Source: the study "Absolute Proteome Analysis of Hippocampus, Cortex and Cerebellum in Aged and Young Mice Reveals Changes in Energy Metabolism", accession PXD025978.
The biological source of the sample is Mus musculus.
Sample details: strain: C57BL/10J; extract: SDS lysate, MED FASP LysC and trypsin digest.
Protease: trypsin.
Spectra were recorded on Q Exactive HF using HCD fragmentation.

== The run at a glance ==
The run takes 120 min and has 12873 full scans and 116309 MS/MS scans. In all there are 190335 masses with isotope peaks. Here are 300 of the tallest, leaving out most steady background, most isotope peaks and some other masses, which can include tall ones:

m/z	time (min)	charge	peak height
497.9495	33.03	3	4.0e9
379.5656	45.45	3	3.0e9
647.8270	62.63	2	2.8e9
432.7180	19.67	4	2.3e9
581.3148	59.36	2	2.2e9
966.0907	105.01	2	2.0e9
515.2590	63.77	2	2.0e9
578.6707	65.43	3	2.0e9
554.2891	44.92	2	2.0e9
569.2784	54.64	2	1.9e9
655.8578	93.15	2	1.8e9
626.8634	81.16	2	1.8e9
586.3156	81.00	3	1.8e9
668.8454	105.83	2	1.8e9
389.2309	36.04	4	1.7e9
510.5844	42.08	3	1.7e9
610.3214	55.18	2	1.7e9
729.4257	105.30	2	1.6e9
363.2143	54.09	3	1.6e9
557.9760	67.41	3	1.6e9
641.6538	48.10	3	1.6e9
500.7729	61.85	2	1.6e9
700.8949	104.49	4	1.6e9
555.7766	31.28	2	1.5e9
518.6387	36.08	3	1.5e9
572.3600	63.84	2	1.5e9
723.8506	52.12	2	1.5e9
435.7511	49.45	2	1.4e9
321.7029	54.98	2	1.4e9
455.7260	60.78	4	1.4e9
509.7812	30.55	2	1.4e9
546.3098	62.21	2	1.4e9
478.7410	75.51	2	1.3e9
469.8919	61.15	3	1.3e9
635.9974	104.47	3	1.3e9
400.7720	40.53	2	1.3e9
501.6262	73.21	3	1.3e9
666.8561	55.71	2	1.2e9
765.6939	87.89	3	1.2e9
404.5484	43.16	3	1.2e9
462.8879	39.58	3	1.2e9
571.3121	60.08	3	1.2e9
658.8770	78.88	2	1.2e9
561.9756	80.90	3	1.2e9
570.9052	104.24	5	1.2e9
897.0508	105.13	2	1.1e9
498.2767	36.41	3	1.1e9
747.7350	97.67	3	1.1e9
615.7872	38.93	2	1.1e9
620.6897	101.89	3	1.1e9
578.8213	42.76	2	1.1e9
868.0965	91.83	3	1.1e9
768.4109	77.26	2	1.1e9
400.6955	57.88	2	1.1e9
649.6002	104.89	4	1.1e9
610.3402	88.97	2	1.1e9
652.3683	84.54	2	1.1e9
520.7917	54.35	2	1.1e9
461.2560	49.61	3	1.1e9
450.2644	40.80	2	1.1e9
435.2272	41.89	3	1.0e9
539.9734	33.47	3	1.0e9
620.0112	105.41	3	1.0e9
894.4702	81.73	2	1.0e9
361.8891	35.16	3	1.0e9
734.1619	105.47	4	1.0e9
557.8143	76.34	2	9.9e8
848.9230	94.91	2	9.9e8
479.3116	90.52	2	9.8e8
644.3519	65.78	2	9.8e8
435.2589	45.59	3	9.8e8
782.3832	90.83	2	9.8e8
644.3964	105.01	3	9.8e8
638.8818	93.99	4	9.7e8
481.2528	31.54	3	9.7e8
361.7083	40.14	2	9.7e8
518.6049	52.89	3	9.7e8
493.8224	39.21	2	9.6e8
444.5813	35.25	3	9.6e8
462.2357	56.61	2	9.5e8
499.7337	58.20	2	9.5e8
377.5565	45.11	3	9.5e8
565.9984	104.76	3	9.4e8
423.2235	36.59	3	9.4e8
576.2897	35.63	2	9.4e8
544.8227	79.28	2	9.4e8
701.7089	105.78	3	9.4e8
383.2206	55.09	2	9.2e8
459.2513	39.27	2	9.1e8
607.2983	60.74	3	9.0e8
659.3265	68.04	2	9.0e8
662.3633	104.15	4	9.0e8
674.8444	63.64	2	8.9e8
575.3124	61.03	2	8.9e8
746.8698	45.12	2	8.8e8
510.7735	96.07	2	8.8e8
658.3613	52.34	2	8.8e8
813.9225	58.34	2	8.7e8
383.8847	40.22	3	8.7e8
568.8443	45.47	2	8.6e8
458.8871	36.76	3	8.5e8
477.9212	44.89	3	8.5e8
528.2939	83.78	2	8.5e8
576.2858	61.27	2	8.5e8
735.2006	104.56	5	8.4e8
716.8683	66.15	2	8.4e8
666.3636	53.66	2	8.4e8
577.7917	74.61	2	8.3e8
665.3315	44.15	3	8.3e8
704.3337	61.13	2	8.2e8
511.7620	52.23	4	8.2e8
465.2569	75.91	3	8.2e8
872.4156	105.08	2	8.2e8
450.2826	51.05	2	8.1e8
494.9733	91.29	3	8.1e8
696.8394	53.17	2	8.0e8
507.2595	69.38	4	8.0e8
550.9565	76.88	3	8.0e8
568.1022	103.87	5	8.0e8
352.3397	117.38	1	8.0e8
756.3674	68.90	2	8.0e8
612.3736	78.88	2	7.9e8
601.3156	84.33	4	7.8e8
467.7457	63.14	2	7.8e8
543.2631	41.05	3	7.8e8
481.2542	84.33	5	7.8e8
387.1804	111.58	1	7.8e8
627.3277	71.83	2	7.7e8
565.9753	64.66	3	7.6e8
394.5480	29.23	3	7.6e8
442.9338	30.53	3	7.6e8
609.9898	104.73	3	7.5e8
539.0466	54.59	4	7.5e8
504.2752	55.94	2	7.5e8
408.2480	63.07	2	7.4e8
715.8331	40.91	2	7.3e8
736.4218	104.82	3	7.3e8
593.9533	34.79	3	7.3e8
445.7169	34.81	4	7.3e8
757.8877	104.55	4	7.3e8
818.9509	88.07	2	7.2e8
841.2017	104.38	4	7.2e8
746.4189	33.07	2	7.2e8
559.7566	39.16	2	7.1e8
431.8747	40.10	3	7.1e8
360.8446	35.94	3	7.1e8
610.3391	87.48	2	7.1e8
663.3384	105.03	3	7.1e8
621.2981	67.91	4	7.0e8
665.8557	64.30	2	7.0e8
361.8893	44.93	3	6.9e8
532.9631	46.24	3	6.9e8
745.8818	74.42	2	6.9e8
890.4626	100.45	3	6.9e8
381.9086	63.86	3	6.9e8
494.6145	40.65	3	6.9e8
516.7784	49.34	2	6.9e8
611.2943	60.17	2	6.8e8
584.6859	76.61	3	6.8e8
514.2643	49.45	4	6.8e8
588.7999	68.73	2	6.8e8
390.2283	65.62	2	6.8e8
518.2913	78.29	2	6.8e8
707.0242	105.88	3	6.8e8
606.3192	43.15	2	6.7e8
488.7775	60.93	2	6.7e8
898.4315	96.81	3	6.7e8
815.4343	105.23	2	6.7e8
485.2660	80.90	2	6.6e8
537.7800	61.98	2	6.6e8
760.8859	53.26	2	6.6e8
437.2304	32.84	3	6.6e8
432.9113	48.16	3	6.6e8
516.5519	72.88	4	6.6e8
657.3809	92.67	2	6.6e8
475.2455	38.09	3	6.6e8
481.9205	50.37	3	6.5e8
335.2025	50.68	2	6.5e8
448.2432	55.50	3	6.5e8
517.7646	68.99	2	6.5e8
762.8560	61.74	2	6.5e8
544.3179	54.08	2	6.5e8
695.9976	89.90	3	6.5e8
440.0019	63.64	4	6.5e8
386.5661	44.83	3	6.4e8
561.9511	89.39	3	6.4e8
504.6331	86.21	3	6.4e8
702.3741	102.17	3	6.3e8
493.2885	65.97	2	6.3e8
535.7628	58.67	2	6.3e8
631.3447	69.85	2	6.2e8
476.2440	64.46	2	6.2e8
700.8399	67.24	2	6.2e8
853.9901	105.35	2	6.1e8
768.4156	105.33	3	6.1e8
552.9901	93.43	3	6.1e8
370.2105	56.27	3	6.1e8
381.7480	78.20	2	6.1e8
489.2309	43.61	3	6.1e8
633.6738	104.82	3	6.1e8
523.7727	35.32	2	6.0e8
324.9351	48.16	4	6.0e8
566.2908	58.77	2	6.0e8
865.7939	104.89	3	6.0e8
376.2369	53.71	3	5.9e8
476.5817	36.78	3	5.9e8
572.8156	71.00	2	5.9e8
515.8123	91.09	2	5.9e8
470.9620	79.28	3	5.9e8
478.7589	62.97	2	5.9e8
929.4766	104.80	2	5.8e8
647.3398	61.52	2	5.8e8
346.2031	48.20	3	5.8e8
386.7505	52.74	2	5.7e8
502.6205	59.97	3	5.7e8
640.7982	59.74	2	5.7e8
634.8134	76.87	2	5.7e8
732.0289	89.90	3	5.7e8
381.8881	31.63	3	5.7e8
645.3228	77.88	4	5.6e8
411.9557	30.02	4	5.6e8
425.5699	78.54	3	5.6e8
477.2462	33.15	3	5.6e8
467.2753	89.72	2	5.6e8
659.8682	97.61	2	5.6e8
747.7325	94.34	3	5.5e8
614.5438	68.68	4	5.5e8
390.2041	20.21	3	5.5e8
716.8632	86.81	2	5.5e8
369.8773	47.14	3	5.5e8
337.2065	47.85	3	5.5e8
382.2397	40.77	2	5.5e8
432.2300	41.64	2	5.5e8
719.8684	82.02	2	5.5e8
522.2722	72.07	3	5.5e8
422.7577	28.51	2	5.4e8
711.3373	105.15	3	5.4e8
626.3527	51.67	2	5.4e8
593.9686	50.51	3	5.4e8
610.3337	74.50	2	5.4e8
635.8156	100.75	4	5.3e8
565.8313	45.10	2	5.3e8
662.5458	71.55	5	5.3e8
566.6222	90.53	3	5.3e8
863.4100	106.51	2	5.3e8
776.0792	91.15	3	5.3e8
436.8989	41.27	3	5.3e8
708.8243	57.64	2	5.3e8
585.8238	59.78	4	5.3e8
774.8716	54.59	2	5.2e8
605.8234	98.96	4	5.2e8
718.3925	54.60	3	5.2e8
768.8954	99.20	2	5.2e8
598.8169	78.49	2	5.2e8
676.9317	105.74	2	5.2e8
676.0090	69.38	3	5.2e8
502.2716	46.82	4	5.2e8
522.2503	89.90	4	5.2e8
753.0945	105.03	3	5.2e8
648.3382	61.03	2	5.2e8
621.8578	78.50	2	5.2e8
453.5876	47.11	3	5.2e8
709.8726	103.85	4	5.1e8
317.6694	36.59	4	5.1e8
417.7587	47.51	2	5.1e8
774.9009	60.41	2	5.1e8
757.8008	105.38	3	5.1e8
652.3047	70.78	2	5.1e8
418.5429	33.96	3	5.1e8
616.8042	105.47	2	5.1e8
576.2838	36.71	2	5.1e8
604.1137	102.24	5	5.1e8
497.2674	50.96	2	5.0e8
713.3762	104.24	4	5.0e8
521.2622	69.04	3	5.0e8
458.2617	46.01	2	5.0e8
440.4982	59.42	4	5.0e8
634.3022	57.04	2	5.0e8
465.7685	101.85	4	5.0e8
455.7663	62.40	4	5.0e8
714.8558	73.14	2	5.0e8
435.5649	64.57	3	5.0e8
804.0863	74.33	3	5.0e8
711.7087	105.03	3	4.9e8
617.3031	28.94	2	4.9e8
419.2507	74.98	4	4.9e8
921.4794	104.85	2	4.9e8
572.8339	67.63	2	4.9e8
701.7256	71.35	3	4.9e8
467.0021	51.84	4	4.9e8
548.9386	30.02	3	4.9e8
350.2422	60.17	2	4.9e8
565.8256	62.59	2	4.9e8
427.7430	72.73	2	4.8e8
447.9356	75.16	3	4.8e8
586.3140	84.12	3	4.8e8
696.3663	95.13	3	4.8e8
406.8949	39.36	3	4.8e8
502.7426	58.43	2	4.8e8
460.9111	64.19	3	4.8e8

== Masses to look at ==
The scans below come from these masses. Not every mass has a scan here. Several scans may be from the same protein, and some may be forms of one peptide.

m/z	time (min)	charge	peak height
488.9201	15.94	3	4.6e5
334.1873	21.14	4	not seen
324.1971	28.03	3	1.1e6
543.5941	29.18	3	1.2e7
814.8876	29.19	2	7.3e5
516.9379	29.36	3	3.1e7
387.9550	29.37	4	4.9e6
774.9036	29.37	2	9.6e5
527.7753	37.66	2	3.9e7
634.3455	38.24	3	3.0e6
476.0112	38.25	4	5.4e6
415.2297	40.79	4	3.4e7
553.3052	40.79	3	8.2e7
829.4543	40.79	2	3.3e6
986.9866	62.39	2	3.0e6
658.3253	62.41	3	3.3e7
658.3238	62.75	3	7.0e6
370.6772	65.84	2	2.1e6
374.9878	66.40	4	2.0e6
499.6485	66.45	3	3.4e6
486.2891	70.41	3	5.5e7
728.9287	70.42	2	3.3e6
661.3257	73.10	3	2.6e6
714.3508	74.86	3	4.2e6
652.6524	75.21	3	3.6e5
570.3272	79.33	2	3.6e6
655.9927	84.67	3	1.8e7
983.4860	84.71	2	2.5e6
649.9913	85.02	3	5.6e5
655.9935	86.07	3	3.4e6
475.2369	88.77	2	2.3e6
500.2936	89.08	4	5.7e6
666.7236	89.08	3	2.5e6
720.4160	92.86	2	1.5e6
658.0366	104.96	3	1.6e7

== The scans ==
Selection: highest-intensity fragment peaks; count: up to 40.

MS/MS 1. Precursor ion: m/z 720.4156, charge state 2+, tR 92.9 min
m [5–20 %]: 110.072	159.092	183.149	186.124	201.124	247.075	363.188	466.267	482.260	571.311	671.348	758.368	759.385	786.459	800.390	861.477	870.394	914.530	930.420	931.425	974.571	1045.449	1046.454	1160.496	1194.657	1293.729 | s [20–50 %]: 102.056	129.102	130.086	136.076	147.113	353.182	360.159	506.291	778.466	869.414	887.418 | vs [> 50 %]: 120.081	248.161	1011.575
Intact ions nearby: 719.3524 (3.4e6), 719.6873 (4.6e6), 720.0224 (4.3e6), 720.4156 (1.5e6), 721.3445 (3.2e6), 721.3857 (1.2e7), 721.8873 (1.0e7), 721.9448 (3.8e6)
Assignment: (-17.03)-QGIALLSRVGESVK
How sure: fairly confident, 90%
Next best: none
Identified fragments:
- immonium E, 102.056
- y1-H2O, 129.102
- y1-NH3, 130.086
- y1, 147.113
- b4, 353.182
- b5, 466.267
- y8, 861.477
- y9, 974.571
- b12, 1194.657
- b13, 1293.729

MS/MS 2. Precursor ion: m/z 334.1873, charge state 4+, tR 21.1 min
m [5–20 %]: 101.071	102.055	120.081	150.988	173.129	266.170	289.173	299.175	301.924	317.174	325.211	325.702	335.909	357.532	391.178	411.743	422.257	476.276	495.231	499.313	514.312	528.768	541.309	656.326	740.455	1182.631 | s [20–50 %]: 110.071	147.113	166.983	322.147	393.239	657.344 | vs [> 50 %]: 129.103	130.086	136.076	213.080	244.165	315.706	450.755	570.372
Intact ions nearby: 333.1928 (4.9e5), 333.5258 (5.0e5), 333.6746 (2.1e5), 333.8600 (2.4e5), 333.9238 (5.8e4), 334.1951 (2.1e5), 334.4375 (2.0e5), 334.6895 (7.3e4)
Assignment: not identified

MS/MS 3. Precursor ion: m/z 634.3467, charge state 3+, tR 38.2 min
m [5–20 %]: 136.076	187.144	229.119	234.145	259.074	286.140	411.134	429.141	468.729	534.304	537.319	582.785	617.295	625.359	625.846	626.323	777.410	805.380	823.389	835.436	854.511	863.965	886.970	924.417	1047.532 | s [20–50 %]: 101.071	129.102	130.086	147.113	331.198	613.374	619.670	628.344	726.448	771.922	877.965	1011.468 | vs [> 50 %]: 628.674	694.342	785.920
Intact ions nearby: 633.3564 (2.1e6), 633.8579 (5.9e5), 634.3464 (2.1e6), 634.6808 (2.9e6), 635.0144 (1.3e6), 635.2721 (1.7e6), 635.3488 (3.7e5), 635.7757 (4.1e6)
Assignment: TIRLELQGSNSRSQPSK
How sure: fairly confident, 90%
Next best: none
Identified fragments:
- immonium Q, 101.071
- y1-H2O, 129.102
- y1-NH3, 130.086
- y1, 147.113
- a2, 187.144
- y2, 234.145
- y3, 331.198
- b5, 613.374
- prec-H2O³⁺, 628.344
- prec-NH3³⁺, 628.674
- b6, 726.448
- b14-NH3²⁺, 777.410
- b14²⁺, 785.920
- y15-NH3²⁺, 835.436
- b7, 854.511
- b16²⁺, 877.965
- y10, 1047.532

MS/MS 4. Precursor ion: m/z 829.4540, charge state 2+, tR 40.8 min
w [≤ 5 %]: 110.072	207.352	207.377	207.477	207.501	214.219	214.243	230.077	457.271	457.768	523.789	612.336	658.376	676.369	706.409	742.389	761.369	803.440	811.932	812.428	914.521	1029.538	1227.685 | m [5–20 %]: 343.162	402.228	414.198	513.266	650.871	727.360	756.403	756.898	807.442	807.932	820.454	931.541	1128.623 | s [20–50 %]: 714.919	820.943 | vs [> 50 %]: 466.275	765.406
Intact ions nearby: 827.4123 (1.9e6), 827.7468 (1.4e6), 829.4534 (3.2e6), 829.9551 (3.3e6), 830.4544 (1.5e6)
Assignment: NDLAVVDVRTGTNRK
How sure: confident, 99%
Next best: none
Identified fragments:
- b2, 230.077
- b3, 343.162
- b4, 414.198
- y8-H2O²⁺, 457.271
- y8²⁺, 466.275
- b5, 513.266
- y9²⁺, 523.789
- b6, 612.336
- y12²⁺, 658.376
- y6, 676.369
- y13-NH3²⁺, 706.409
- y13²⁺, 714.919
- b7, 727.360
- b14²⁺, 756.403
- b14²⁺ 13C, 756.898
- prec-H2O²⁺, 820.454
- prec-NH3²⁺, 820.943
- y8-NH3, 914.521
- y8, 931.541
- y9-NH3, 1029.538
- y10-NH3, 1128.623
- y11-NH3, 1227.685

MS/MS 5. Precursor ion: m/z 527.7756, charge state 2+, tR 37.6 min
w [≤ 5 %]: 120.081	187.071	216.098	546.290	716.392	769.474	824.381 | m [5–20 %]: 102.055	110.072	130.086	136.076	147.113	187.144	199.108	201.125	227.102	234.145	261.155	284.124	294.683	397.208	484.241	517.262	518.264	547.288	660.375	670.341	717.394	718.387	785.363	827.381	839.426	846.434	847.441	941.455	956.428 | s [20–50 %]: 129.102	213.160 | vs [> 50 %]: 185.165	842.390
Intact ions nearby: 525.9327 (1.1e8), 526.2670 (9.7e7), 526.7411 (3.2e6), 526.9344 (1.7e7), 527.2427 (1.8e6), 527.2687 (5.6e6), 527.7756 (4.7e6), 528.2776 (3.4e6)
Assignment: LVGDSVSYSK
How sure: confident, 99%
Next best: none
Identified fragments:
- y1-H2O, 129.102
- y1-NH3, 130.086
- immonium Y, 136.076
- y1, 147.113
- a2, 185.165
- b2, 213.160
- y2, 234.145
- y3, 397.208
- y4, 484.241
- y6, 670.341
- y7, 785.363
- y8-H2O, 824.381
- y8, 842.390
- y9, 941.455

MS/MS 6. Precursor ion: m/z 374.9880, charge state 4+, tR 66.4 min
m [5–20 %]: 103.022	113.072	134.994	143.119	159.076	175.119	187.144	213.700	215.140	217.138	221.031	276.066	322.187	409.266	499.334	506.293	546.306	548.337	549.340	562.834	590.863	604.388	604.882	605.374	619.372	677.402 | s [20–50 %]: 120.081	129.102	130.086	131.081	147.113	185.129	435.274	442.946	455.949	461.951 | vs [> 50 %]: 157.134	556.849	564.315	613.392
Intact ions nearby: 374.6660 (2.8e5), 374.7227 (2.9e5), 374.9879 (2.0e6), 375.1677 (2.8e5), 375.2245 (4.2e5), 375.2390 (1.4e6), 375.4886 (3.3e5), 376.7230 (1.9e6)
Assignment: LGTIDRIAQRIIK
How sure: confident, 99%
Next best: none
Identified fragments:
- y1-H2O, 129.102
- y1-NH3, 130.086
- a2, 143.119
- y1, 147.113
- y3²⁺, 187.144
- y10³⁺, 409.266
- y11³⁺, 442.946
- y12³⁺, 461.951
- y8²⁺, 499.334
- y9-NH3²⁺, 548.337
- y9²⁺, 556.849
- b10²⁺, 562.834
- y10-H2O²⁺, 604.388
- y10-NH3²⁺, 604.882
- y10²⁺, 613.392
- b11²⁺, 619.372

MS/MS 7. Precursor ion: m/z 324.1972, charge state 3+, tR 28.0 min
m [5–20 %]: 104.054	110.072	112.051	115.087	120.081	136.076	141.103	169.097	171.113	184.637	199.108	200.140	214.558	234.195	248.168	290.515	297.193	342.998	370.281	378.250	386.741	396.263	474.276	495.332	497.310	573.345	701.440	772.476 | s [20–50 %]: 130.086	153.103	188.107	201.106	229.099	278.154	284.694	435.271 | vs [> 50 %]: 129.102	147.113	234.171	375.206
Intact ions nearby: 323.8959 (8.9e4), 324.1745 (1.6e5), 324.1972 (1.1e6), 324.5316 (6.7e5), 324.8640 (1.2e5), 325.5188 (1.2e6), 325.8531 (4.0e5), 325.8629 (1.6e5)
Assignment: TPAKVVPMK
How sure: confident, 99%
Next best: none
Identified fragments:
- immonium M, 104.054
- y1-H2O, 129.102
- y1-NH3, 130.086
- PA-CO internal, 141.103
- y1, 147.113
- PA internal, 169.097
- a2, 171.113
- y3²⁺, 188.107
- b2, 199.108
- AK internal, 200.140
- PM-CO internal, 201.106
- PM internal, 229.099
- y2, 278.154
- y8³⁺, 290.515
- PAK internal, 297.193
- y3, 375.206
- y7²⁺, 386.741
- PAKV internal, 396.263
- y8²⁺, 435.271
- y4, 474.276
- PAKVV internal, 495.332
- b5, 497.310
- y5, 573.345
- y6, 701.440
- y7, 772.476

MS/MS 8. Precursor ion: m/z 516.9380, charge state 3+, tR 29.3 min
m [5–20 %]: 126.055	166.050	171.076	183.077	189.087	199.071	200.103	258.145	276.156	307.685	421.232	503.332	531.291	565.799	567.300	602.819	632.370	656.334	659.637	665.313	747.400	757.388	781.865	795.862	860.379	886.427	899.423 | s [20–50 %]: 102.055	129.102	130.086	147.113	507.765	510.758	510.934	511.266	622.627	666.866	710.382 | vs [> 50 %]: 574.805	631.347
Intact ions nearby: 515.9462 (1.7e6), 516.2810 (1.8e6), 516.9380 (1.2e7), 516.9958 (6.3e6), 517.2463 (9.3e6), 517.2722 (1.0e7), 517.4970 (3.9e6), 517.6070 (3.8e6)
Assignment: ESALSRASDESLRK
How sure: confident, 99%
Next best: none
Identified fragments:
- a1, 102.055
- y1-H2O, 129.102
- y1-NH3, 130.086
- y1, 147.113
- a2, 189.087
- b2-H2O, 199.071
- y5-H2O²⁺, 307.685
- y11³⁺, 421.232
- y4, 503.332
- prec-H2O³⁺, 510.934
- prec-NH3³⁺, 511.266
- y9²⁺, 531.291
- y10-H2O²⁺, 565.799
- y10²⁺, 574.805
- y11²⁺, 631.347
- y5, 632.370
- y12²⁺, 666.866
- y13²⁺, 710.382
- y6, 747.400
- b9-H2O, 899.423

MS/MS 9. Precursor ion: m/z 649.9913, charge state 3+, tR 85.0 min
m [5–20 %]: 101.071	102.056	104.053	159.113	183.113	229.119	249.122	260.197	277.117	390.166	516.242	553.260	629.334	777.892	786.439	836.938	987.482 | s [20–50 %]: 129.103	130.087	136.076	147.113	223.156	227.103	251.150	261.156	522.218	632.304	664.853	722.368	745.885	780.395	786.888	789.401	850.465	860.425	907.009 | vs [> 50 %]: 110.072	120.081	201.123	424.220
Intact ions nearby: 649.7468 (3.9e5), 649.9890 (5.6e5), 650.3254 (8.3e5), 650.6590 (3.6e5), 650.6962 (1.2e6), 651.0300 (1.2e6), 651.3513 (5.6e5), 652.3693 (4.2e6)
Assignment: EVFEDAMEIRLVSQD(-18.01)GK
How sure: doubtful, 30%
Next best: EVFEDAMEIRLVS(-18.01)QDGK - doubtful, 10%
Identified fragments (first sequence):
- immonium Q, 101.071
- a1, 102.056
- immonium M, 104.053
- immonium F, 120.081
- y1-H2O, 129.103
- y1-NH3, 130.087
- y1, 147.113
- a2, 201.123
- b2, 229.119
- FE-CO internal, 249.122
- FE internal, 277.117
- y5, 516.242
- y11²⁺, 629.334
- y12²⁺, 664.853
- y13²⁺, 722.368
- y14²⁺, 786.888
- y15²⁺, 860.425

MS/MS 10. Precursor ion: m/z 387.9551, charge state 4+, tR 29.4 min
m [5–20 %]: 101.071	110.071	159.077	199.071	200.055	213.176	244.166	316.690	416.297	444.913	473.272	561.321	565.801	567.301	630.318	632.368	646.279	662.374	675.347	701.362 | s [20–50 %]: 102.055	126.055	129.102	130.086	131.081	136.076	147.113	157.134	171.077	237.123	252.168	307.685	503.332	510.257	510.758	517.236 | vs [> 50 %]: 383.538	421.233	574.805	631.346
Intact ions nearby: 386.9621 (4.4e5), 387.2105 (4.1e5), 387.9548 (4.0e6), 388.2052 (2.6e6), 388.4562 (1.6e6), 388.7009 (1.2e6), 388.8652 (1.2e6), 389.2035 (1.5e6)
The same neutral mass as scan 8, at another charge and at about the same time. Shared peaks include scan 8's y1, y4, y5, y10²⁺, y11²⁺ and y11³⁺.
Assignment: ESALSRASDESLRK
How sure: confident, 99%
Next best: none
Identified fragments:
- a1, 102.055
- y1-H2O, 129.102
- y1-NH3, 130.086
- SA-CO internal, 131.081
- y1, 147.113
- SA internal, 159.077
- b2-H2O, 199.071
- y4²⁺, 252.168
- y5-H2O²⁺, 307.685
- y5²⁺, 316.690
- y10³⁺, 383.538
- y3, 416.297
- y11³⁺, 421.233
- y12³⁺, 444.913
- y4, 503.332
- y10-H2O²⁺, 565.801
- y10²⁺, 574.805
- y11²⁺, 631.346
- y5, 632.368

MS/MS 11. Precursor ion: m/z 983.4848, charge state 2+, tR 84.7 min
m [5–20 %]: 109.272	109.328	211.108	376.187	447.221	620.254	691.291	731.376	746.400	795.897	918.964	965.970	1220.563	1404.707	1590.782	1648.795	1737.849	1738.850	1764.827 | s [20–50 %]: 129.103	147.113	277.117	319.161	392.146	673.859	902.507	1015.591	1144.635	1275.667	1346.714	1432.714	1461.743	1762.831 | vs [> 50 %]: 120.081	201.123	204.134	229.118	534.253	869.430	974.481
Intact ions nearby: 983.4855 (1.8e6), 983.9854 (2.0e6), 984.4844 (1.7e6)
Assignment: EVFEDAMEIRLVSQDGK
How sure: confident, 99%
Next best: none
Identified fragments:
- immonium F, 120.081
- y1-H2O, 129.103
- y1, 147.113
- a2, 201.123
- y2, 204.134
- b2-H2O, 211.108
- b2, 229.118
- FE internal, 277.117
- y3, 319.161
- b3, 376.187
- FED internal, 392.146
- y4, 447.221
- y5, 534.253
- b5, 620.254
- y12²⁺, 673.859
- b6, 691.291
- y13²⁺, 731.376
- y7, 746.400
- y14²⁺, 795.897
- y15²⁺, 869.430
- y8, 902.507
- y16²⁺, 918.964
- prec-H2O²⁺, 974.481
- y9, 1015.591
- y10, 1144.635
- b10, 1220.563
- y11, 1275.667
- y12, 1346.714
- b12, 1432.714
- y13, 1461.743
- y14, 1590.782
- y15, 1737.849
- y15 13C, 1738.850
- b15, 1762.831

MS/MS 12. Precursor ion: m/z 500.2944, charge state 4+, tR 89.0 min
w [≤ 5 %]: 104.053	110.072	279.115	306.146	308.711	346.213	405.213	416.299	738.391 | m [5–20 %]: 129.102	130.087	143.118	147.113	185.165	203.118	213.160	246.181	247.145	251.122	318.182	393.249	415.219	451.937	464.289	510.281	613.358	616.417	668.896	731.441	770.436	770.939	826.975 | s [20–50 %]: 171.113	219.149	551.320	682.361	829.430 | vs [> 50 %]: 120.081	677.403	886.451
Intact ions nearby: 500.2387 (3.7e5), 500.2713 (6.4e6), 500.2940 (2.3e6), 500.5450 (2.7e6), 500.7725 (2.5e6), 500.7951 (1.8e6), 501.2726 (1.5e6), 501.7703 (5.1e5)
Assignment: FVVLADPRQAGIDSLLRK
How sure: fairly confident, 90%
Next best: none
Identified fragments:
- immonium F, 120.081
- y1-H2O, 129.102
- y1-NH3, 130.087
- y1, 147.113
- VL-CO internal, 185.165
- VL internal, 213.160
- a2, 219.149
- b2, 247.145
- y5²⁺, 308.711
- b3, 346.213
- y3, 416.299
- y12³⁺, 451.937
- PRQAG internal, 510.281
- y5, 616.417
- y12-NH3²⁺, 668.896
- y12²⁺, 677.403
- y6, 731.441
- y14²⁺, 770.436
- y14²⁺ 13C, 770.939
- y15²⁺, 826.975
Probably co-isolated: LGFMSAFVK, charge 2, m/z 500.27; its peaks: b2 171.113, y2 246.181, b3 318.182, y3 393.249, y4 464.289, y5 551.320, y6 682.361, y7 829.430, y8 886.451

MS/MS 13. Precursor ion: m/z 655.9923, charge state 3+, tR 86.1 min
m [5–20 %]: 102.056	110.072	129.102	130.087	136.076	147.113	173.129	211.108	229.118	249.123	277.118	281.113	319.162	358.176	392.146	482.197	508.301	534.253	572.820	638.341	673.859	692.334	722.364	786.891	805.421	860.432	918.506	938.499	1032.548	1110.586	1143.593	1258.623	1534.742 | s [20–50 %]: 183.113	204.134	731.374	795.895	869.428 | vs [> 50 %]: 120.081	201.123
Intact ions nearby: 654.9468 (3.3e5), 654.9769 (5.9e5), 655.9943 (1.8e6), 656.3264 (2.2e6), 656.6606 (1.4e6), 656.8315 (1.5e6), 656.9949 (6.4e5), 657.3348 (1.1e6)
The same neutral mass as scan 11, in a different charge state. Recurring here: that scan's y1, y2, y3, y5, y12²⁺, y13²⁺, y14²⁺ and y15²⁺.
Assignment: EVFEDAMEIRLVSQDGK
How sure: confident, 99%
Next best: none
Identified fragments:
- a1, 102.056
- immonium F, 120.081
- y1-H2O, 129.102
- y1-NH3, 130.087
- y1, 147.113
- a2, 201.123
- y2, 204.134
- b2-H2O, 211.108
- b2, 229.118
- FE-CO internal, 249.123
- FE internal, 277.118
- y3, 319.162
- b3-H2O, 358.176
- FED internal, 392.146
- y9²⁺, 508.301
- y5, 534.253
- y10²⁺, 572.820
- y11²⁺, 638.341
- y12²⁺, 673.859
- y13-H2O²⁺, 722.364
- y13²⁺, 731.374
- y14-H2O²⁺, 786.891
- y14²⁺, 795.895
- y15-H2O²⁺, 860.432
- y15²⁺, 869.428

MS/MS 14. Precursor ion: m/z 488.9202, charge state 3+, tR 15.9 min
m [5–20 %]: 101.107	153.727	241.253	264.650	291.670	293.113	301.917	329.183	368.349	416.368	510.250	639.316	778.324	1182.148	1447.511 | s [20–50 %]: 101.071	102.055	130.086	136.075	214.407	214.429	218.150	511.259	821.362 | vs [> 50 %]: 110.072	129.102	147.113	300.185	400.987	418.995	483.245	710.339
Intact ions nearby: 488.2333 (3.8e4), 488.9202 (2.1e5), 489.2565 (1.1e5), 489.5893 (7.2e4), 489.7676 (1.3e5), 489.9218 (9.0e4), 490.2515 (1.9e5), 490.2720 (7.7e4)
Assignment: KRDQVQAEYEAK
How sure: fairly confident, 90%
Next best: none
Identified fragments:
- immonium Q, 101.071
- a1, 101.107
- immonium E, 102.055
- y1-H2O, 129.102
- y1-NH3, 130.086
- immonium Y, 136.075
- y1, 147.113
- y2, 218.150
- b4²⁺, 264.650
- y3-H2O, 329.183
- prec-NH3³⁺, 483.245
- y4, 510.250
- b4-NH3, 511.259
- y6, 710.339
- y7-NH3, 821.362

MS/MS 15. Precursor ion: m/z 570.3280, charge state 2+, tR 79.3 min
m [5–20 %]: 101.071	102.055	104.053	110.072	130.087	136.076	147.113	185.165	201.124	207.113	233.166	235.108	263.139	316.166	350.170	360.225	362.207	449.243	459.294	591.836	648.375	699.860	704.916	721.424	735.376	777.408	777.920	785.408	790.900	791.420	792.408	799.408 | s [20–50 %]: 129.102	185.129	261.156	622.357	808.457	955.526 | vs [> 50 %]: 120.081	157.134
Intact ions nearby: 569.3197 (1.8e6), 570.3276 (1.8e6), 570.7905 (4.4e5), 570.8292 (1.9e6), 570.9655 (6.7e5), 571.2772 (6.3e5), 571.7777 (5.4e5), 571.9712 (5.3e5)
Assignment: AIFSVYVVNK
How sure: confident, 99%
Next best: none
Identified fragments:
- immonium F, 120.081
- y1-H2O, 129.102
- y1-NH3, 130.087
- immonium Y, 136.076
- y1, 147.113
- a2, 157.134
- b2, 185.129
- FS-CO internal, 207.113
- FS internal, 235.108
- y2, 261.156
- VY internal, 263.139
- SVY internal, 350.170
- y3, 360.225
- VYV internal, 362.207
- SVYV internal, 449.243
- y4, 459.294
- y5, 622.357
- y6, 721.424
- y7, 808.457
- y8, 955.526

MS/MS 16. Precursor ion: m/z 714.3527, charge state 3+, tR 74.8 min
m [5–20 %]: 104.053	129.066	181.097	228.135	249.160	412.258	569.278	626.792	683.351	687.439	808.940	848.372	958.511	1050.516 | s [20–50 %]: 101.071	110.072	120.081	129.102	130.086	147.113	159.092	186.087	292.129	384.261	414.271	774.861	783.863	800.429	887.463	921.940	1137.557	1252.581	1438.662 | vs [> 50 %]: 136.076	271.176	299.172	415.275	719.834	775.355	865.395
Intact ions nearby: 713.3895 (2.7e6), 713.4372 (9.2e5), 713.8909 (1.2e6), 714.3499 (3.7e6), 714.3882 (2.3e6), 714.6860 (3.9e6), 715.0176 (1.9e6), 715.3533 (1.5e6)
Assignment: AGGLIYQWDSYSPRAEAEK
How sure: confident, 99%
Next best: none
Identified fragments:
- a2, 101.071
- b2, 129.066
- y1-H2O, 129.102
- y1-NH3, 130.086
- immonium Y, 136.076
- y1, 147.113
- immonium W, 159.092
- b3, 186.087
- GGL internal, 228.135
- a4, 271.176
- YQ internal, 292.129
- b4, 299.172
- a5, 384.261
- b5, 412.258
- y10²⁺, 569.278
- y11²⁺, 626.792
- y12²⁺, 719.834
- y13-H2O²⁺, 774.861
- y13-NH3²⁺, 775.355
- y13²⁺, 783.863
- y7, 800.429
- y14²⁺, 865.395
- y8, 887.463
- y15²⁺, 921.940
- y9, 1050.516
- y10, 1137.557
- y11, 1252.581
- b13, 1438.662

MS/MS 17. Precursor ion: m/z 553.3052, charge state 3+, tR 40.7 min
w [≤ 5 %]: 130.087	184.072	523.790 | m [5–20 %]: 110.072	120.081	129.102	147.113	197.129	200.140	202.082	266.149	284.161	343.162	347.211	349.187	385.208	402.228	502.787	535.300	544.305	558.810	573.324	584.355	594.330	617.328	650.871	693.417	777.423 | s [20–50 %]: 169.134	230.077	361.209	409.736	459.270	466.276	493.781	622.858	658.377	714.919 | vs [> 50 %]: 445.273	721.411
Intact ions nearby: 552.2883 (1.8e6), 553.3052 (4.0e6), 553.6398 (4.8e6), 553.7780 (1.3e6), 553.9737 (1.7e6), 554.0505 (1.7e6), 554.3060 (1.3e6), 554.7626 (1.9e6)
The same neutral mass as scan 4, in a different charge state and at about the same time. Recurring here: scan 4's b2, b3, y8²⁺, y9²⁺, y12²⁺ and y13²⁺.
Assignment: NDLAVVDVRTGTNRK
How sure: confident, 99%
Next best: none
Identified fragments:
- y1-H2O, 129.102
- y1-NH3, 130.087
- y1, 147.113
- a2, 202.082
- b2, 230.077
- b3, 343.162
- AVVD internal, 385.208
- y8²⁺, 466.276
- y9²⁺, 523.790
- y10²⁺, 573.324
- b6-H2O, 594.330
- y11²⁺, 622.858
- y12²⁺, 658.377
- y13²⁺, 714.919

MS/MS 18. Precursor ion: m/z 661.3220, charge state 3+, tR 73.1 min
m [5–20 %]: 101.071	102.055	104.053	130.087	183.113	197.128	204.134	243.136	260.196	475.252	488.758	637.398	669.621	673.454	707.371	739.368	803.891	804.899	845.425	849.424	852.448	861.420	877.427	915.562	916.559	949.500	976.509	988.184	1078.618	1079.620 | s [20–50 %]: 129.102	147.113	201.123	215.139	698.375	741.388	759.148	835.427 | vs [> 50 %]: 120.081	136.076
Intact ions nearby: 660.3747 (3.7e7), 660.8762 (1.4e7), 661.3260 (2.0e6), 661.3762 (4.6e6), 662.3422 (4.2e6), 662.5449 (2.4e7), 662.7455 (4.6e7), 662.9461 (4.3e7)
Compared with scan 13, the neutral mass is about 15.99 Da heavier. Recurring here: that scan's y1 and y2. Shifted by that mass, divided by the ion's charge: that scan's y13²⁺ to 739.368, y14²⁺ to 803.891, y15²⁺ to 877.427.
Assignment: EVFEDAM(+15.99)EIRLVSQDGK
How sure: fairly confident, 90%
Next best: none
Identified fragments:
- immonium Q, 101.071
- a1, 102.055
- immonium M, 104.053
- immonium F, 120.081
- y1-H2O, 129.102
- y1-NH3, 130.087
- y1, 147.113
- a2, 201.123
- y2, 204.134
- y13-CH4SO²⁺, 707.371
- y13²⁺, 739.368
- y14²⁺, 803.891
- y15-CH4SO²⁺, 845.425
- y15²⁺, 877.427

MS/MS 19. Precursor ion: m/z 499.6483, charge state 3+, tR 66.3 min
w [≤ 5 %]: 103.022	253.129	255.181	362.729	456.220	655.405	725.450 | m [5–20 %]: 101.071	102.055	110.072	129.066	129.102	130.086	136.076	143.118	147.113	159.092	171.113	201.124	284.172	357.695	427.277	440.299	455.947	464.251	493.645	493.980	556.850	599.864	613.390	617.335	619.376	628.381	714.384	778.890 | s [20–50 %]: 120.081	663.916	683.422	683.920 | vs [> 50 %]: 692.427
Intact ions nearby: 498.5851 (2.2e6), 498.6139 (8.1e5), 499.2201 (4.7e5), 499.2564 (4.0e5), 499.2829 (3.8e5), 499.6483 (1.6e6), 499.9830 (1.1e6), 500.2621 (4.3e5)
The same neutral mass as scan 6, in a different charge state and at about the same time. The peaks in common include scan 6's b11²⁺, y1, y9²⁺ and y10²⁺.
Assignment: LGTIDRIAQRIIK
How sure: confident, 99%
Next best: none
Identified fragments:
- immonium Q, 101.071
- y1-H2O, 129.102
- y1-NH3, 130.086
- a2, 143.118
- y1, 147.113
- b2, 171.113
- prec-H2O³⁺, 493.645
- prec-NH3³⁺, 493.980
- y9²⁺, 556.850
- y10²⁺, 613.390
- b11²⁺, 619.376
- y11-NH3²⁺, 655.405
- y11²⁺, 663.916
- y12-H2O²⁺, 683.422
- y12-NH3²⁺, 683.920
- y12²⁺, 692.427

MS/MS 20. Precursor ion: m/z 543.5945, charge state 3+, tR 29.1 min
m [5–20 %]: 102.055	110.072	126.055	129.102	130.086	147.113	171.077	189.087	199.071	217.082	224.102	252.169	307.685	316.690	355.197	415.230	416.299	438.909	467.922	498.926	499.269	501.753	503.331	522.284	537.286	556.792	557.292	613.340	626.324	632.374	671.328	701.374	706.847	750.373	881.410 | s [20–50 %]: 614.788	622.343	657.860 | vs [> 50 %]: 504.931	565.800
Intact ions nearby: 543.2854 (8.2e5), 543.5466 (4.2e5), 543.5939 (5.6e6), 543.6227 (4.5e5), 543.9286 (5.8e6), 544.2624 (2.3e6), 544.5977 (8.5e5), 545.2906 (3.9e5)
Against scan 8, the neutral mass is about 79.97 Da heavier. The peaks in common include that scan's y1, y4 and y5. Moved by the same mass, divided by the ion's charge: scan 8's y10²⁺ to 614.788, y11²⁺ to 671.328, y12²⁺ to 706.847, y13²⁺ to 750.373.
Assignment: ESALSRAS(+79.97)DESLRK
How sure: fairly confident, 85%
Next best: ESALS(+79.97)RASDESLRK - doubtful, 10%
Identified fragments (first sequence):
- a1, 102.055
- y1-H2O, 129.102
- y1-NH3, 130.086
- y1, 147.113
- a2, 189.087
- b2-H2O, 199.071
- b2, 217.082
- y4²⁺, 252.169
- y5-H2O²⁺, 307.685
- y5²⁺, 316.690
- y3, 416.299
- y4, 503.331
- y9-H3PO4²⁺, 522.284
- y10-H3PO4²⁺, 565.800
- y10²⁺, 614.788
- y11-H3PO4²⁺, 622.343
- b6-H2O, 626.324
- y5, 632.374
- y12-H3PO4²⁺, 657.860
- y11²⁺, 671.328
- y13-H3PO4²⁺, 701.374
- y12²⁺, 706.847
- y13²⁺, 750.373

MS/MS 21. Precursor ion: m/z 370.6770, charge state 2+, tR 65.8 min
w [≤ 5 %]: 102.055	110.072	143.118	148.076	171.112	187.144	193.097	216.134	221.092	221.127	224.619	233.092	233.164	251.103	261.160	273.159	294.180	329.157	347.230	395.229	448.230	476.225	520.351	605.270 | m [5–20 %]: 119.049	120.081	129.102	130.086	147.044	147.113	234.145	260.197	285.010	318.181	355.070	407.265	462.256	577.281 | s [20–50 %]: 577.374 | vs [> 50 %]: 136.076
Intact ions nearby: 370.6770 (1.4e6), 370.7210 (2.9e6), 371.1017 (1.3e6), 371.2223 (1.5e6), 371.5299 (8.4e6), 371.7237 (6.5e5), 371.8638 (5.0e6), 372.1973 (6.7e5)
Assignment: no peptide assigned

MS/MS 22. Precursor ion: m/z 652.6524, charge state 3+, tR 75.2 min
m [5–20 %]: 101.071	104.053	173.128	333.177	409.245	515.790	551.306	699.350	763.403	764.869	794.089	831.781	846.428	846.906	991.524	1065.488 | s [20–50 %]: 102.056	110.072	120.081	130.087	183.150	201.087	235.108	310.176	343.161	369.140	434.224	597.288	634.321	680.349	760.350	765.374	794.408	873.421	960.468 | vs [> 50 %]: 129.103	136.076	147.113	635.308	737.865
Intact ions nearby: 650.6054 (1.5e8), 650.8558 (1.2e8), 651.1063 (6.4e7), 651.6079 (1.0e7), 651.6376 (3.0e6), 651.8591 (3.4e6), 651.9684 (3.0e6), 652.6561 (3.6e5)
Assignment: (-17.03)-QGAEIDGRSVSLYYTGEK
How sure: confident, 99%
Next best: none
Identified fragments:
- immonium Q, 101.071
- immonium E, 102.056
- y1-H2O, 129.103
- y1-NH3, 130.087
- immonium Y, 136.076
- y1, 147.113
- AE internal, 201.087
- y3, 333.177
- b4, 369.140
- y4, 434.224
- y5, 597.288
- y12²⁺, 680.349
- y13²⁺, 737.865
- y6, 760.350
- y14²⁺, 794.408
- y8, 960.468
- b11-H2O, 1065.488

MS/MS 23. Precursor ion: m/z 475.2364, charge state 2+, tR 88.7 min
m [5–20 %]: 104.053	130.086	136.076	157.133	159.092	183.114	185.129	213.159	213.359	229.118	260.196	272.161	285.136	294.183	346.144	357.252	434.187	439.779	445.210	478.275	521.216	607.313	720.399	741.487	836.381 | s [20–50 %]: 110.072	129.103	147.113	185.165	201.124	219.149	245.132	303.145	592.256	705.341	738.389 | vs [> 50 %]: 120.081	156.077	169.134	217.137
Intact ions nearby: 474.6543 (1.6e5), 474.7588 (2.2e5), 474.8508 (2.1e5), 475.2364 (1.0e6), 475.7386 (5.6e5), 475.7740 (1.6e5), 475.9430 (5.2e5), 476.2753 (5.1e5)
Assignment: LMLASMFH
How sure: confident, 99%
Next best: none
Identified fragments:
- immonium M, 104.053
- immonium H, 110.072
- immonium F, 120.081
- y1, 156.077
- LA-CO internal, 157.133
- LA internal, 185.129
- a2, 217.137
- b2, 245.132
- LAS internal, 272.161
- y2-H2O, 285.136
- y2, 303.145
- y3, 434.187
- y4, 521.216
- y5, 592.256
- y6, 705.341
- y7, 836.381

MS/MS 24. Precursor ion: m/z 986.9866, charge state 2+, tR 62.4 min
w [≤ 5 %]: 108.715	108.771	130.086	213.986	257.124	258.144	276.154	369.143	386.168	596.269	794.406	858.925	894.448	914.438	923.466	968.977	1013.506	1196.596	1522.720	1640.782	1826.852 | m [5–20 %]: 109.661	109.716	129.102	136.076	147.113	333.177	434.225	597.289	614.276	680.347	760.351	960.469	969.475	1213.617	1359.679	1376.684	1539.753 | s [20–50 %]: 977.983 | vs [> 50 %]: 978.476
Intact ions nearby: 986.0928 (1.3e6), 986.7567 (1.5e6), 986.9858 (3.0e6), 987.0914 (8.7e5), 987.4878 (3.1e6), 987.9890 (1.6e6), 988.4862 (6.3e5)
Compared with scan 22, this peptide measures about 17.02 Da heavier. Recurring here: scan 22's y1, y3, y4, y5, y6, y8, y12²⁺ and y14²⁺. Shifted by that mass: scan 22's b4 to 386.168.
Assignment: QGAEIDGRSVSLYYTGEK
How sure: confident, 99%
Next best: none
Identified fragments:
- y1-H2O, 129.102
- y1-NH3, 130.086
- immonium Y, 136.076
- y1, 147.113
- b3, 257.124
- y2-H2O, 258.144
- y2, 276.154
- y3, 333.177
- b4-NH3, 369.143
- b4, 386.168
- y4, 434.225
- b6-H2O, 596.269
- y5, 597.289
- b6, 614.276
- y12²⁺, 680.347
- y6, 760.351
- y14²⁺, 794.406
- y15²⁺, 858.925
- y16²⁺, 894.448
- b9, 914.438
- y8, 960.469
- prec-H2O²⁺, 977.983
- prec-NH3²⁺, 978.476
- b10, 1013.506
- b12-NH3, 1196.596
- b12, 1213.617
- y12, 1359.679
- b13, 1376.684
- b14-NH3, 1522.720
- b14, 1539.753
- b15, 1640.782
- b17, 1826.852

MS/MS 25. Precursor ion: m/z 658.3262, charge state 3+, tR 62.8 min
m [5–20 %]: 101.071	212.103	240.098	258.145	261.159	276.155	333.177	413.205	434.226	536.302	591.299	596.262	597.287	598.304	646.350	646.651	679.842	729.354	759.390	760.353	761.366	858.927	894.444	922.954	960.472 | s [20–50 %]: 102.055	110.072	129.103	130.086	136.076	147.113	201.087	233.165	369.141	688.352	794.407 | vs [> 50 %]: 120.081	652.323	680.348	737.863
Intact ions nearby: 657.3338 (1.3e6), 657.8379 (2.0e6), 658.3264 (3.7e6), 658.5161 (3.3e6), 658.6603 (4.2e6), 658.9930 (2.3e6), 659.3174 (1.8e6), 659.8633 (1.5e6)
The same neutral mass as scan 24, at another charge and at about the same time. Shared peaks include scan 24's y4, y5, y6, y8, y12²⁺, y14²⁺, y15²⁺ and y16²⁺.
Assignment: QGAEIDGRSVSLYYTGEK
How sure: confident, 99%
Next best: none
Identified fragments:
- a1, 101.071
- immonium E, 102.055
- y1-H2O, 129.103
- y1-NH3, 130.086
- immonium Y, 136.076
- y1, 147.113
- AE internal, 201.087
- b3-NH3, 240.098
- y2-H2O, 258.145
- y2, 276.155
- y3, 333.177
- b4-NH3, 369.141
- y4, 434.226
- b6-H2O, 596.262
- y5, 597.287
- b12-H2O²⁺, 598.304
- prec-H2O³⁺, 652.323
- b13-H2O²⁺, 679.842
- y12²⁺, 680.348
- y13-NH3²⁺, 729.354
- y13²⁺, 737.863
- y6, 760.353
- b14-H2O²⁺, 761.366
- y14²⁺, 794.407
- y15²⁺, 858.927
- y16²⁺, 894.444
- y17²⁺, 922.954
- y8, 960.472

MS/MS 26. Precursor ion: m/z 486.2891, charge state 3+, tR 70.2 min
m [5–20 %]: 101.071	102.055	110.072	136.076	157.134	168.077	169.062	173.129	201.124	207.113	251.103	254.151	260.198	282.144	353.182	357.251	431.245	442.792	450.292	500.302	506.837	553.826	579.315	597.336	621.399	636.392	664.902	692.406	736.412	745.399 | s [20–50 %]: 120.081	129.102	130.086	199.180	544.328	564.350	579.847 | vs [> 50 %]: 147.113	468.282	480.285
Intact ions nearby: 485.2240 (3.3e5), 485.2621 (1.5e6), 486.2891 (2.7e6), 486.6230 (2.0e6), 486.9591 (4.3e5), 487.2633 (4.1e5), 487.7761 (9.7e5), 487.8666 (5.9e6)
Assignment: QGIALLSRVGESVK
How sure: fairly confident, 90%
Next best: none
Identified fragments:
- a1, 101.071
- immonium E, 102.055
- y1-H2O, 129.102
- y1-NH3, 130.086
- y1, 147.113
- b2-H2O, 168.077
- b2-NH3, 169.062
- LS-CO internal, 173.129
- LS internal, 201.124
- b3-NH3, 282.144
- b4-NH3, 353.182
- y8²⁺, 431.245
- prec-H2O³⁺, 480.285
- y10²⁺, 544.328
- b11-H2O²⁺, 553.826
- y11²⁺, 579.847
- b12-H2O²⁺, 597.336
- y12²⁺, 636.392
- y13²⁺, 664.902

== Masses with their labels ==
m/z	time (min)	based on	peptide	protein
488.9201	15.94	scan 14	KRDQVQAEYEAK	Snx30
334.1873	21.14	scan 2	unknown	-
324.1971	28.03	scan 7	TPAKVVPMK	Ncl
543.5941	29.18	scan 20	ESALSRAS(+79.97)DESLRK (site uncertain)	Slc20a2
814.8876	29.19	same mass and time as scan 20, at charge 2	ESALSRAS(+79.97)DESLRK (site uncertain)	Slc20a2
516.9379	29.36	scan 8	ESALSRASDESLRK	Slc20a2
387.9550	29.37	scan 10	ESALSRASDESLRK	Slc20a2
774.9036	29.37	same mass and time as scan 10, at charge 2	ESALSRASDESLRK	Slc20a2
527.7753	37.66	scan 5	LVGDSVSYSK	Slc20a2
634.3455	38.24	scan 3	TIRLELQGSNSRSQPSK	Ncl
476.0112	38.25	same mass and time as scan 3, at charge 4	TIRLELQGSNSRSQPSK	Ncl
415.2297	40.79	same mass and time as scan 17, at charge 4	NDLAVVDVRTGTNRK	Ncl
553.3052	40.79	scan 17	NDLAVVDVRTGTNRK	Ncl
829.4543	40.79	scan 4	NDLAVVDVRTGTNRK	Ncl
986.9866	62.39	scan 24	QGAEIDGRSVSLYYTGEK	Ncl
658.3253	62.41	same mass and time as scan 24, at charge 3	QGAEIDGRSVSLYYTGEK	Ncl
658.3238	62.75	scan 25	QGAEIDGRSVSLYYTGEK	Ncl
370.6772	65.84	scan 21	unknown	-
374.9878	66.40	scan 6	LGTIDRIAQRIIK	Snx30
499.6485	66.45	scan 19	LGTIDRIAQRIIK	Snx30
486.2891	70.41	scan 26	QGIALLSRVGESVK	Snx30
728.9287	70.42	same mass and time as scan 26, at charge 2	QGIALLSRVGESVK	Snx30
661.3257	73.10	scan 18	EVFEDAM(+15.99)EIRLVSQDGK	Ncl
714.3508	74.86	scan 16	AGGLIYQWDSYSPRAEAEK	Trappc4
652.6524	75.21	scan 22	(-17.03)-QGAEIDGRSVSLYYTGEK	Ncl
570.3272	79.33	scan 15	AIFSVYVVNK	Trappc4
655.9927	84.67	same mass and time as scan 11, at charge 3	EVFEDAMEIRLVSQDGK	Ncl
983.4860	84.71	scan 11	EVFEDAMEIRLVSQDGK	Ncl
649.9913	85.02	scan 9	EVFEDAMEIRLVSQD(-18.01)GK (only a guess)	Ncl, if the peptide is right
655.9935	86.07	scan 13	EVFEDAMEIRLVSQDGK	Ncl
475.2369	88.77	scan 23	LMLASMFH	Trappc4
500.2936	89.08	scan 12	FVVLADPRQAGIDSLLRK	Trappc4
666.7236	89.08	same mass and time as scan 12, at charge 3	FVVLADPRQAGIDSLLRK	Trappc4
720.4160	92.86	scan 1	(-17.03)-QGIALLSRVGESVK	Snx30
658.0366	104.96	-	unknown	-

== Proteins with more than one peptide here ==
- Scans 1, 6, 14, 19 and 26: 3 peptides of Sorting nexin-30 (Snx30, Q8CE50). These scans cover residues 214-227, 256-268 and 343-354 of its 437 residues.
- Scans 3, 4, 7, 11, 13, 17, 18, 22, 24 and 25: 5 peptides of Nucleolin (Ncl, P09405). These scans cover residues 227-235, 336-350, 413-429, 452-469 and 553-569 of its 707 residues. Scan 9 may belong here too.
- Scans 5, 8, 10 and 20: 2 peptides of Sodium-dependent phosphate transporter 2 (Slc20a2, Q80UP8). These scans cover residues 249-262 and 417-426 of its 656 residues.
- Scans 12, 15, 16 and 23: 4 peptides of Trafficking protein particle complex subunit 4 (Trappc4, Q9ES56). These scans cover residues 2-30, 109-116 and 155-172 of its 219 residues.